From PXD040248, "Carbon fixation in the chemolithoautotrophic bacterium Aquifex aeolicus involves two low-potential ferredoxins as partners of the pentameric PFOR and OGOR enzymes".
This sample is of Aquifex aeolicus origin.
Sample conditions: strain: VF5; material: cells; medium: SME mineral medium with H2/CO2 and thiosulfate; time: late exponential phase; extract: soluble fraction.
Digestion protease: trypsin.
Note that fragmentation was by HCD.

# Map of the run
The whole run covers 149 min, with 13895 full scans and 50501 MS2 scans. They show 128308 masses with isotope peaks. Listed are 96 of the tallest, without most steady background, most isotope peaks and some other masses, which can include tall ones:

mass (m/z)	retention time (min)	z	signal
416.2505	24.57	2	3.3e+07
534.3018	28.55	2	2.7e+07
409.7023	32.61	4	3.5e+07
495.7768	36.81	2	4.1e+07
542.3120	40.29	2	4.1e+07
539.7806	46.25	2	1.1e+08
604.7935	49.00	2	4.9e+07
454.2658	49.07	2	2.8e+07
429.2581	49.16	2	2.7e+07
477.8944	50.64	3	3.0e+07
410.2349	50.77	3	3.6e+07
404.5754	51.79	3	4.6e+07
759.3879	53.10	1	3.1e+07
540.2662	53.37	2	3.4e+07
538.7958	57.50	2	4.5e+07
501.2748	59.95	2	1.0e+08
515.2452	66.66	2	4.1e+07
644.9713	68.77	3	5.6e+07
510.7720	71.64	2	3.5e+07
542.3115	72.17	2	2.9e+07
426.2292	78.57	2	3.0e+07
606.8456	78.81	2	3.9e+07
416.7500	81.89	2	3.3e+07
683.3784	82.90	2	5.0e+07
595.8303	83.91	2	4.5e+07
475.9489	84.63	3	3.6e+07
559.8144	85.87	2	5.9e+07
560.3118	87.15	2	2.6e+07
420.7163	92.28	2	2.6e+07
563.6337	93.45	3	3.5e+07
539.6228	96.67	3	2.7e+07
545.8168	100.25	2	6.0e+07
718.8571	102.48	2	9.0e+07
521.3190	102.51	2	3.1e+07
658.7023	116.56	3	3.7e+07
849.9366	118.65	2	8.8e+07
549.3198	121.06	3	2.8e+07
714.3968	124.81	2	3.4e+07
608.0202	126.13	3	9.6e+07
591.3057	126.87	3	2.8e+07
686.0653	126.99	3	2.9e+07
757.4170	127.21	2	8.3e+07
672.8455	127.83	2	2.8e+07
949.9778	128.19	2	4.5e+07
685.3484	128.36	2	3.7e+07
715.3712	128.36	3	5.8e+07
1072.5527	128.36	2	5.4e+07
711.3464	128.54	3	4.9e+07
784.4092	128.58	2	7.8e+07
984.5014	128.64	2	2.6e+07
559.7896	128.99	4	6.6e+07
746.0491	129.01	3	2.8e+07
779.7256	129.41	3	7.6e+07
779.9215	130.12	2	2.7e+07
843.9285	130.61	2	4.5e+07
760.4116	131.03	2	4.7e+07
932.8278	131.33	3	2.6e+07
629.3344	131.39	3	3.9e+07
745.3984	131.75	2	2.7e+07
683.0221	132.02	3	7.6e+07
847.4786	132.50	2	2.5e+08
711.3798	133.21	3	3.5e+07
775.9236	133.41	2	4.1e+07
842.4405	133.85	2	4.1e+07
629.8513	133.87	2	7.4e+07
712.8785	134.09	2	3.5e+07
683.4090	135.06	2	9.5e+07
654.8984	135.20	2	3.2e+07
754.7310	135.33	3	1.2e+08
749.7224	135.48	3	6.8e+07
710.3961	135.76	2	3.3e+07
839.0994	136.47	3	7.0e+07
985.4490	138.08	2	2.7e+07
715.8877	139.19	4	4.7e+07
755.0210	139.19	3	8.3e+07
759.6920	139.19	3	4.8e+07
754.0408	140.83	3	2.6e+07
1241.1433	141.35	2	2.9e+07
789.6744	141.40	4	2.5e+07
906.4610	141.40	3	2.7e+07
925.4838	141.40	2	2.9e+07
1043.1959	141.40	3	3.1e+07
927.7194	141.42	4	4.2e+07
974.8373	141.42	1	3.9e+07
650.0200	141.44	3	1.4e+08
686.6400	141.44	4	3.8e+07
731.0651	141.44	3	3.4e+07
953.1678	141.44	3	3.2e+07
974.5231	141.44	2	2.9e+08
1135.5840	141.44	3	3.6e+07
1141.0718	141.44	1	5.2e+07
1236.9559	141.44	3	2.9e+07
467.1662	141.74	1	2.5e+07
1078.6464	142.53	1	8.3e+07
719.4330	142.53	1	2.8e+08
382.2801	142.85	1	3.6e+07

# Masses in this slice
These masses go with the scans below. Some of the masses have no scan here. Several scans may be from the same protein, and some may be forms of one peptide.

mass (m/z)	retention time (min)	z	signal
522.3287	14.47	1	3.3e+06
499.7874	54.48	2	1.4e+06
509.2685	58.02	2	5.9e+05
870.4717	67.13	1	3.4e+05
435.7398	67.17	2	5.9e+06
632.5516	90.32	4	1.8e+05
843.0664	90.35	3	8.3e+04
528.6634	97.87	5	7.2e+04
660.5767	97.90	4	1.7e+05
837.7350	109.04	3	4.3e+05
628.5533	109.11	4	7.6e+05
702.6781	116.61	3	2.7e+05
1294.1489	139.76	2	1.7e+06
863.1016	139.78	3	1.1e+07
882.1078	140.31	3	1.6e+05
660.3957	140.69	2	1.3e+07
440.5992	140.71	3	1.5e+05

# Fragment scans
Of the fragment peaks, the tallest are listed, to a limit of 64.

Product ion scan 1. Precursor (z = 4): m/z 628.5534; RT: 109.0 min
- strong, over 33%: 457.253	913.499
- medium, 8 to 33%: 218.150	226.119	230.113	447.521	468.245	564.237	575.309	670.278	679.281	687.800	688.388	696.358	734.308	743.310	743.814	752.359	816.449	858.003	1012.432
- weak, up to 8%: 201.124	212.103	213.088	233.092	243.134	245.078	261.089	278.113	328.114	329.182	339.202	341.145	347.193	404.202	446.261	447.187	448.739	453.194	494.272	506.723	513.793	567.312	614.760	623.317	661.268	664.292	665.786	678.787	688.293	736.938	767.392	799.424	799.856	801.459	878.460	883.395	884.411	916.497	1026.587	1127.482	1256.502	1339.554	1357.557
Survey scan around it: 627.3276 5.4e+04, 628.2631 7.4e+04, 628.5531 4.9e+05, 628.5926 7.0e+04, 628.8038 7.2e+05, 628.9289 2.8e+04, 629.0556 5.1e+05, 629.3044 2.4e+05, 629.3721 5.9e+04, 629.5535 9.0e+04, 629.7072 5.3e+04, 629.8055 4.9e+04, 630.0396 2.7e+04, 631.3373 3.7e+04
Proposed sequence: HKDLEEMEDETQLPQLEVEAK
P(correct): 0.99
Fragment annotation: 201.124 = y2-NH3 | 212.103 = int(TQ-H2O) | 218.150 = y2 | 226.119 = int(PQ) | 230.113 = int(TQ) | 243.134 = int(LE) | 245.078 = int(ED) | 261.089 = int(EM) | 329.182 = y3-H2O | 339.202 = int(QLP) | 347.193 = y3 | 446.261 = y4 | 448.739 = y8-NH3++ | 453.194 = b11+++ | 457.253 = y8++ | 468.245 = int(PQLE) | 494.272 = b4 | 506.723 = b8++ | 513.793 = y9++ | 564.237 = b9++ | 567.312 = int(PQLEV) | 575.309 = y5 | 623.317 = b5 | 670.278 = b11-H2O++ | 679.281 = b11++ | 688.388 = y6 | 696.358 = int(PQLEVE) | 734.308 = b12-H2O++ | 743.310 = b12++ | 743.814 = b12++ 13C | 752.359 = b6 | 799.424 = y7-NH3 | 799.856 = b13++ | 816.449 = y7 | 883.395 = b7 | 913.499 = y8 | 1012.432 = b8 | 1026.587 = y9 | 1127.482 = b9 | 1256.502 = b10 | 1339.554 = b11-H2O | 1357.557 = b11

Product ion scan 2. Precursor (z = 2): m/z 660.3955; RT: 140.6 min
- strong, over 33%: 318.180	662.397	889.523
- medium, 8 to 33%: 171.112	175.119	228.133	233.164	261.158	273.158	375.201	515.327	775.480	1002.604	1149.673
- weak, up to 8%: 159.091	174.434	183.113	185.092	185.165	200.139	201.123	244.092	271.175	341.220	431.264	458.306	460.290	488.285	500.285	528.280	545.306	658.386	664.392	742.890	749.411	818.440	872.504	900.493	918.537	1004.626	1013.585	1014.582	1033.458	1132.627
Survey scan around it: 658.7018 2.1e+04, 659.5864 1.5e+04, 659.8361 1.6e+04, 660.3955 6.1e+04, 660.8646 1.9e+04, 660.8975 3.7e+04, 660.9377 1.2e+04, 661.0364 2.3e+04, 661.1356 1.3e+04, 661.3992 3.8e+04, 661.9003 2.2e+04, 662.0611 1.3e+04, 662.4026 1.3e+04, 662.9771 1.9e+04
Proposed sequence: AVFINIFGGILR
P(correct): 0.99
Fragment annotation: 171.112 = b2 | 175.119 = y1 | 200.139 = int(IN-CO) | 228.133 = int(IN) | 233.164 = int(FI-CO) | 261.158 = int(FI) | 271.175 = y2-NH3 | 318.180 = b3 | 341.220 = int(INI) | 375.201 = int(FIN) | 431.264 = b4 | 458.306 = y4 | 488.285 = int(FINI) | 515.327 = y5 | 528.280 = b5-NH3 | 545.306 = b5 | 658.386 = b6 | 662.397 = y6 | 775.480 = y7 | 872.504 = y8-NH3 | 889.523 = y8 | 1002.604 = y9 | 1014.582 = b10-H2O | 1149.673 = y10

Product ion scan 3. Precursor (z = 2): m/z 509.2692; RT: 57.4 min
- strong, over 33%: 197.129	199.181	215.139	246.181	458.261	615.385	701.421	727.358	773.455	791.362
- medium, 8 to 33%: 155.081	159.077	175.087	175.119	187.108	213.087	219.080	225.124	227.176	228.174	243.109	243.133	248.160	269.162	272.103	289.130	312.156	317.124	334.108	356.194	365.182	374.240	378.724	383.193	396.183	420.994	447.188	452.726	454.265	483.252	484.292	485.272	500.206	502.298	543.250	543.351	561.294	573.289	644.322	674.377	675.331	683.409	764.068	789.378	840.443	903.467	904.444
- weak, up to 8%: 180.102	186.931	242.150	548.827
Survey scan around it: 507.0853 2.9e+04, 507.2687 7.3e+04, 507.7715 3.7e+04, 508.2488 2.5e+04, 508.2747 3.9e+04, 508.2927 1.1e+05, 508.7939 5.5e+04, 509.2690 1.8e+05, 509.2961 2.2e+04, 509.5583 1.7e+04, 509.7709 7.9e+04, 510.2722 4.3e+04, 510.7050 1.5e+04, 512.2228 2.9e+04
Proposed sequence: ILM(+15.99)ADPDVK
P(correct): 0.99
Fragment annotation: 199.181 = a2 | 227.176 = b2 | 246.181 = y2 | 312.156 = int(PDV) | 334.108 = int(M(+15.99)AD) | 396.183 = y7++ | 447.188 = int(LM(+15.99)AD) | 452.726 = y8++ | 458.261 = y4 | 573.289 = y5 | 644.322 = y6 | 727.358 = y7-CH4SO | 791.362 = y7 | 840.443 = y8-CH4SO | 904.444 = y8

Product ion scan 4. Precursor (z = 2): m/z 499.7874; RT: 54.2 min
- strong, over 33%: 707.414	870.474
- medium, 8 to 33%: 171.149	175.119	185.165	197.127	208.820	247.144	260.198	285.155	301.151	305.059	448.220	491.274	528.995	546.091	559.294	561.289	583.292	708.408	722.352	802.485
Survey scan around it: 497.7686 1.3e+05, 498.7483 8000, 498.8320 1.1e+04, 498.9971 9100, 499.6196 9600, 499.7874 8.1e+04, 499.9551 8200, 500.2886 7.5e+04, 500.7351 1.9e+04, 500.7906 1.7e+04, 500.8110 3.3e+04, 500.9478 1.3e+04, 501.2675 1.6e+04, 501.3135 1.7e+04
Proposed sequence: KYGLNYIK
P(correct): 0.90
Fragment annotation: 260.198 = y2 | 285.155 = int(GLN) | 448.220 = int(YGLN) | 491.274 = parent-NH3++ | 559.294 = b5-NH3 | 707.414 = y6 | 722.352 = b6-NH3 | 870.474 = y7

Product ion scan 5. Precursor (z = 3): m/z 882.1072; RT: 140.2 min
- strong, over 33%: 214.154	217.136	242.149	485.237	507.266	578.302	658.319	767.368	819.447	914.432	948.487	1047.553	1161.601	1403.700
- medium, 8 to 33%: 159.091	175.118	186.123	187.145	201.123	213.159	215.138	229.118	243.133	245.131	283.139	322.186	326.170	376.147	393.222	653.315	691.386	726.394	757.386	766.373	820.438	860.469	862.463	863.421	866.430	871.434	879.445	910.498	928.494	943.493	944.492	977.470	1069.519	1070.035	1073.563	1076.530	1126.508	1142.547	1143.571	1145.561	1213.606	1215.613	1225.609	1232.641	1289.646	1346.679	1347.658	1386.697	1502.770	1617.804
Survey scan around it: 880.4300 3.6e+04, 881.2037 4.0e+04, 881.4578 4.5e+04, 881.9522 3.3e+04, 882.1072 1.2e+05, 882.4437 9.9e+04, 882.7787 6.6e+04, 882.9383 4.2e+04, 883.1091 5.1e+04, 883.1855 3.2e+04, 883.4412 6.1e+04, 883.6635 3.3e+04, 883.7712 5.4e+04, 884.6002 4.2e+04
Proposed sequence: (+57.02)-LAGGEPANFLDVGGGANVEQIANAFR
P(correct): 0.50
Next best: LAGGE(+57.02)PANFLDVGGGANVEQIANAFR (0.15); none of these (0.35)
Fragment annotation under the best match: 175.118 = y1 | 201.123 = int(LD-CO) | 214.154 = a2 | 229.118 = int(LD) | 242.149 = b2 | 283.139 = int(PAN) | 322.186 = y2 | 393.222 = y3 | 485.237 = b5 | 507.266 = y4 | 578.302 = y5 | 653.315 = b7 | 658.319 = int(PANFLD) | 691.386 = y6 | 767.368 = b8 | 819.447 = y7 | 914.432 = b9 | 948.487 = y8 | 1047.553 = y9 | 1142.547 = b11 | 1143.571 = y10-H2O | 1161.601 = y10 | 1215.613 = y11-NH3 | 1232.641 = y11 | 1289.646 = y12 | 1346.679 = y13 | 1403.700 = y14 | 1502.770 = y15 | 1617.804 = y16

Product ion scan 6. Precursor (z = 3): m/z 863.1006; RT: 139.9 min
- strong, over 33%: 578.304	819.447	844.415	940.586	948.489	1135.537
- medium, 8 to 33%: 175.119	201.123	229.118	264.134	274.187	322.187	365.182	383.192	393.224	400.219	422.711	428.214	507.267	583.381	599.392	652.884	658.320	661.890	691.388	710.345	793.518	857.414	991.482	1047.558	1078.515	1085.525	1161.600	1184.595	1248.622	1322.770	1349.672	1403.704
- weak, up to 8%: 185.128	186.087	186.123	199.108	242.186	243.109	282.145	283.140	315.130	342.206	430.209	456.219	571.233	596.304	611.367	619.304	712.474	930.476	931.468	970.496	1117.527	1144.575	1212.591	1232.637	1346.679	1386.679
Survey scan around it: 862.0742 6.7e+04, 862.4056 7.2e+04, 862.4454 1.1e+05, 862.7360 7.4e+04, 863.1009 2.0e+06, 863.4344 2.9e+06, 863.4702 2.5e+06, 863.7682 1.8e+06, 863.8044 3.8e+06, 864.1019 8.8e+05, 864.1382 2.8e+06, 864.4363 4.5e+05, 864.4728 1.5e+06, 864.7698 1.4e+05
Proposed sequence: LAGGEPANFLDVGGGANVEQIANAFR
P(correct): 0.99
Fragment annotation: 175.119 = y1 | 185.128 = b2 | 186.087 = int(AN) | 243.109 = int(GAN) | 283.140 = int(PAN) | 315.130 = int(AGGE) | 322.187 = y2 | 393.224 = y3 | 400.219 = a5 | 428.214 = b5 | 430.209 = int(PANF) | 507.267 = y4 | 578.304 = y5 | 596.304 = b7 | 658.320 = int(PANFLD) | 691.388 = y6 | 710.345 = b8 | 819.447 = y7 | 857.414 = b9 | 930.476 = y8-H2O | 931.468 = y8-NH3 | 948.489 = y8 | 970.496 = b10 | 1047.558 = y9 | 1085.525 = b11 | 1144.575 = y10-NH3 | 1161.600 = y10 | 1184.595 = b12 | 1232.637 = y11 | 1346.679 = y13 | 1386.679 = y14-NH3 | 1403.704 = y14
Probably mixed in: DILKLPLFPTTTIGSFPQTEDVR [z=3] - 229.118 = b2 | 274.187 = y2 | 583.381 = b5 | 619.304 = y5 | 793.518 = b7 | 844.415 = y7 | 940.586 = b8 | 991.482 = y8 | 1078.515 = y9 | 1135.537 = y10 | 1248.622 = y11 | 1349.672 = y12

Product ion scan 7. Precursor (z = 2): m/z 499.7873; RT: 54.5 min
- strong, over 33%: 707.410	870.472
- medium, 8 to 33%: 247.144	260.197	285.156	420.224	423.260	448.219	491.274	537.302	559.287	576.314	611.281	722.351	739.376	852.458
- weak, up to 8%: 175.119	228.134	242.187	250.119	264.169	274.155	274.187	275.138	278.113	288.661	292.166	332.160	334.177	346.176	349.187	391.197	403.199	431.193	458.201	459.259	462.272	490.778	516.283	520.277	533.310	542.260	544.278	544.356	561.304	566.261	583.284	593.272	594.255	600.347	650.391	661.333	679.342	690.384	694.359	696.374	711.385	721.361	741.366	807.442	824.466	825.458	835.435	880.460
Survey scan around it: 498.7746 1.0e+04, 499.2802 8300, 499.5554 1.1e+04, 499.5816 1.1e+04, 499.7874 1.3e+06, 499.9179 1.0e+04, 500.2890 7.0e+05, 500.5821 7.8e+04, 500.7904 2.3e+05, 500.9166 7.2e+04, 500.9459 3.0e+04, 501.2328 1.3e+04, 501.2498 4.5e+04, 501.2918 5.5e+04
Same precursor as scan 4 and at about the same time. Shared peaks include that scan's y2, y6 and y7.
Proposed sequence: KYGLNYIK
P(correct): 0.99
Fragment annotation: 228.134 = int(LN) | 242.187 = y2-H2O | 250.119 = int(NY-CO) | 260.197 = y2 | 264.169 = a2 | 274.155 = b2-H2O | 275.138 = b2-NH3 | 278.113 = int(NY) | 285.156 = int(GLN) | 288.661 = b5++ | 292.166 = b2 | 332.160 = b3-NH3 | 334.177 = int(YGL) | 349.187 = b3 | 391.197 = int(LNY) | 423.260 = y3 | 448.219 = int(YGLN) | 462.272 = b4 | 490.778 = parent-H2O++ | 491.274 = parent-NH3++ | 520.277 = y4-NH3 | 537.302 = y4 | 559.287 = b5-NH3 | 576.314 = b5 | 650.391 = y5 | 690.384 = y6-NH3 | 707.410 = y6 | 711.385 = a6 | 721.361 = b6-H2O | 722.351 = b6-NH3 | 739.376 = b6 | 824.466 = a7 | 835.435 = b7-NH3 | 852.458 = b7 | 870.472 = y7

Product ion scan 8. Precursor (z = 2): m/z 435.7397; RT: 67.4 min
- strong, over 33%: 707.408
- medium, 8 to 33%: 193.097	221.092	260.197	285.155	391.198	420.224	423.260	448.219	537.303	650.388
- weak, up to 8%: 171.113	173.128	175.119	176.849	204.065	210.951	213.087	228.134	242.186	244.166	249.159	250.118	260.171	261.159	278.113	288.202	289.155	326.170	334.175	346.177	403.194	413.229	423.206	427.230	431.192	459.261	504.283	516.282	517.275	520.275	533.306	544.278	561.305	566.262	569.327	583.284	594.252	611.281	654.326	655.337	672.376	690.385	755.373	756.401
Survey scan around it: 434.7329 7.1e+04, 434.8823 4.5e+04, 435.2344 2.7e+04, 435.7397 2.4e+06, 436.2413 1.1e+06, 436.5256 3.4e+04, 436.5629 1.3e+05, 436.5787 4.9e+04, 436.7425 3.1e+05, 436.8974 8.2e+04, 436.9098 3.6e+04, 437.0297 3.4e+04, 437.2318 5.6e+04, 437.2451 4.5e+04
Against scan 7, this peptide measures about 128.10 Da lighter. The peaks in common include that scan's y2, y3, y4, y5 and y6. Moved by the same mass: scan 7's b3 to 221.092 (b2 here), b4 to 334.175 (b3 here), b5 to 448.219 (b4 here), b6 to 611.281 (b5 here).
Proposed sequence: YGLNYIK
P(correct): 0.99
Fragment annotation: 171.113 = int(GL) | 193.097 = a2 | 221.092 = b2 | 228.134 = int(LN) | 242.186 = y2-H2O | 250.118 = int(NY-CO) | 260.197 = y2 | 278.113 = int(NY) | 285.155 = int(GLN) | 334.175 = b3 | 391.198 = int(LNY) | 420.224 = a4 | 423.260 = y3 | 427.230 = parent-NH3++ | 431.192 = b4-NH3 | 448.219 = b4 | 504.283 = int(LNYI) | 520.275 = y4-NH3 | 537.303 = y4 | 583.284 = a5 | 594.252 = b5-NH3 | 611.281 = b5 | 650.388 = y5 | 690.385 = y6-NH3 | 707.408 = y6

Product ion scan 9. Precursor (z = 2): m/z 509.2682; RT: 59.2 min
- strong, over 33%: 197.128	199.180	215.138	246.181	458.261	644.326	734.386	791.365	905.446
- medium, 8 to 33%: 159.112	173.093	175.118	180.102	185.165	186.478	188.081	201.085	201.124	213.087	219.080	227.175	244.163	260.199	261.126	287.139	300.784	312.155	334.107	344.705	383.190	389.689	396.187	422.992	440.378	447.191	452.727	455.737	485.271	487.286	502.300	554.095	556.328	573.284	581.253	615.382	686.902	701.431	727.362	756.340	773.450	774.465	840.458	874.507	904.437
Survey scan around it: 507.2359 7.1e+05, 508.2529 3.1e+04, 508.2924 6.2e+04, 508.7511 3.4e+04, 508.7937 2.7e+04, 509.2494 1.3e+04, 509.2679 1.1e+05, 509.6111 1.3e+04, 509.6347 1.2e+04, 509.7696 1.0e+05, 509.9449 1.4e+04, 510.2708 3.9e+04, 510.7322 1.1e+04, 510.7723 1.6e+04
The same precursor as scan 3, but 2 min later. Shared peaks include that scan's y2, y4, y5, y6, y7, y7++, y8 and y8++.
Proposed sequence: ILM(+15.99)ADPDVK
P(correct): 0.99
Fragment annotation: 199.180 = a2 | 213.087 = int(DP) | 219.080 = int(M(+15.99)A) | 227.175 = b2 | 246.181 = y2 | 261.126 = int(LM(+15.99)) | 312.155 = int(PDV) | 334.107 = int(M(+15.99)AD) | 396.187 = y7++ | 447.191 = int(LM(+15.99)AD) | 452.727 = y8++ | 458.261 = y4 | 573.284 = y5 | 644.326 = y6 | 727.362 = y7-CH4SO | 791.365 = y7 | 904.437 = y8

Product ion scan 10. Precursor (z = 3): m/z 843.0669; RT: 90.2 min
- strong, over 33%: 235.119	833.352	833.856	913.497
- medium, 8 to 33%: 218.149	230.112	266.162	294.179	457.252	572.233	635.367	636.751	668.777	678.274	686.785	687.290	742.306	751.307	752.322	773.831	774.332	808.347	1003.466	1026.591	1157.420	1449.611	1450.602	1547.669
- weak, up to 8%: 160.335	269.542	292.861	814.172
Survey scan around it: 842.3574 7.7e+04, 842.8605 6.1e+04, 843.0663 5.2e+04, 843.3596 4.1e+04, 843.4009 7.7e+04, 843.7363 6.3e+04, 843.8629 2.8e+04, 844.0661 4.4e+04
Compared with scan 1, this peptide measures about 15.99 Da heavier. Shared peaks include scan 1's y2, y8, y8++ and y9. Shifted by that mass, divided by the ion's charge: scan 1's b9++ to 572.233, b11++ to 687.290, b12++ to 751.307.
Proposed sequence: HKDLEEM(+15.99)EDETQLPQLEVEAK
P(correct): 0.90
Fragment annotation: 218.149 = y2 | 266.162 = b2 | 457.252 = y8++ | 572.233 = b9++ | 636.751 = b10++ | 678.274 = b11-H2O++ | 687.290 = b11++ | 742.306 = b12-H2O++ | 751.307 = b12++ | 913.497 = y8 | 1026.591 = y9

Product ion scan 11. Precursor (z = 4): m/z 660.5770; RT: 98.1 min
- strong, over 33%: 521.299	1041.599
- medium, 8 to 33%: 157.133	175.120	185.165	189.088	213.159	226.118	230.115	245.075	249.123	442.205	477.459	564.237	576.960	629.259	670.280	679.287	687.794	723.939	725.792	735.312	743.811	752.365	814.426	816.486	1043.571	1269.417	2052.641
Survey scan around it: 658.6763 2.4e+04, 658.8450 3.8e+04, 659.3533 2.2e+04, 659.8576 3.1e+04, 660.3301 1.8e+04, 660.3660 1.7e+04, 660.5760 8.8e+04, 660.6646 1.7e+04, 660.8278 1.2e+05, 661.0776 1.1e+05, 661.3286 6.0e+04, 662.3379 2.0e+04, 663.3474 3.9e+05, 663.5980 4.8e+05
Compared with scan 1, the neutral mass is about 128.09 Da heavier. Shared peaks include that scan's b6, b9++ and b11++. Moved by the same mass, divided by the ion's charge: that scan's y6 to 816.486 (y7 here), y8 to 1041.599 (y9 here), y8++ to 521.299 (y9++ here).
Proposed sequence: HKDLEEMEDETQLPQLEVEAKK
P(correct): 0.90
Fragment annotation: 226.118 = int(PQ) | 230.115 = int(TQ) | 442.205 = b7++ | 521.299 = y9++ | 564.237 = b9++ | 670.280 = b11-H2O++ | 679.287 = b11++ | 752.365 = b6 | 814.426 = y14++ | 816.486 = y7 | 1041.599 = y9

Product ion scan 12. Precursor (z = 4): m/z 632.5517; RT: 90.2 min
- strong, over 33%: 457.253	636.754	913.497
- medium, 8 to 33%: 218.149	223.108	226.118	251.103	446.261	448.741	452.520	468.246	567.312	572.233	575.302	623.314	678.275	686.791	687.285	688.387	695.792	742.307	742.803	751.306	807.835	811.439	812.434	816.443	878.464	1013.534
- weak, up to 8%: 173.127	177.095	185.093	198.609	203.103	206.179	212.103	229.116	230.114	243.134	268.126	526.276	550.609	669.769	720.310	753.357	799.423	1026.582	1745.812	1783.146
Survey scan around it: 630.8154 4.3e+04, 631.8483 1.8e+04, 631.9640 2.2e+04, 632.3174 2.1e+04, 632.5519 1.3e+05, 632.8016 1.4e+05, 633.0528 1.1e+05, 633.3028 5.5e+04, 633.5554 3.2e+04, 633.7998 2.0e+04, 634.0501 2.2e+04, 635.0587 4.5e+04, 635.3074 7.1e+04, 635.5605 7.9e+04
Same neutral mass as scan 10, in a different charge state and at about the same time. Shared peaks include scan 10's b9++, b10++, b11++, b12++, y2, y8, y8++ and y9.
Proposed sequence: HKDLEEM(+15.99)EDETQLPQLEVEAK
P(correct): 0.99
Fragment annotation: 212.103 = int(TQ-H2O) | 218.149 = y2 | 226.118 = int(PQ) | 229.116 = int(DL) | 230.114 = int(TQ) | 243.134 = int(LE) | 446.261 = y4 | 448.741 = y8-NH3++ | 457.253 = y8++ | 468.246 = int(PQLE) | 567.312 = int(PQLEV) | 572.233 = b9++ | 575.302 = y5 | 623.314 = b5 | 636.754 = b10++ | 678.275 = b11-H2O++ | 687.285 = b11++ | 688.387 = y6 | 742.307 = b12-H2O++ | 742.803 = b12-H2O++ 13C | 751.306 = b12++ | 799.423 = y7-NH3 | 816.443 = y7 | 913.497 = y8 | 1026.582 = y9

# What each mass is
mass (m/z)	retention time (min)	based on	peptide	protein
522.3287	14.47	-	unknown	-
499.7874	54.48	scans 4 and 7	KYGLNYIK	sucC
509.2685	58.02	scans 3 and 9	ILM(+15.99)ADPDVK	sucC
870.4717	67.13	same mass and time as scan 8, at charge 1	YGLNYIK	sucC
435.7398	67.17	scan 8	YGLNYIK	sucC
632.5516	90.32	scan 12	HKDLEEM(+15.99)EDETQLPQLEVEAK	sucC
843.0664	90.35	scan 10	HKDLEEM(+15.99)EDETQLPQLEVEAK	sucC
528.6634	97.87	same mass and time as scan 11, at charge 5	HKDLEEMEDETQLPQLEVEAKK	sucC
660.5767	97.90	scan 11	HKDLEEMEDETQLPQLEVEAKK	sucC
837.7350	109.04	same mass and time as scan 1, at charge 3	HKDLEEMEDETQLPQLEVEAK	sucC
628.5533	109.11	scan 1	HKDLEEMEDETQLPQLEVEAK	sucC
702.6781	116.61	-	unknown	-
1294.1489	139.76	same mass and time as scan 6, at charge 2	LAGGEPANFLDVGGGANVEQIANAFR	sucC
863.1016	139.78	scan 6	LAGGEPANFLDVGGGANVEQIANAFR	sucC
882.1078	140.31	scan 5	(+57.02)-LAGGEPANFLDVGGGANVEQIANAFR (uncertain)	sucC, if the peptide is right
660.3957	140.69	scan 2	AVFINIFGGILR	sucC
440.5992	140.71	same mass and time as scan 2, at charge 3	AVFINIFGGILR	sucC

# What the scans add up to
- Scans 1, 2, 3, 4, 6, 7, 8, 9, 10, 11 and 12: 7 peptides of Succinate--CoA ligase [ADP-forming] subunit beta (sucC, O67546). These scans cover residues 222-250 and 274-320 of its 385 residues. Scan 5 may belong here too.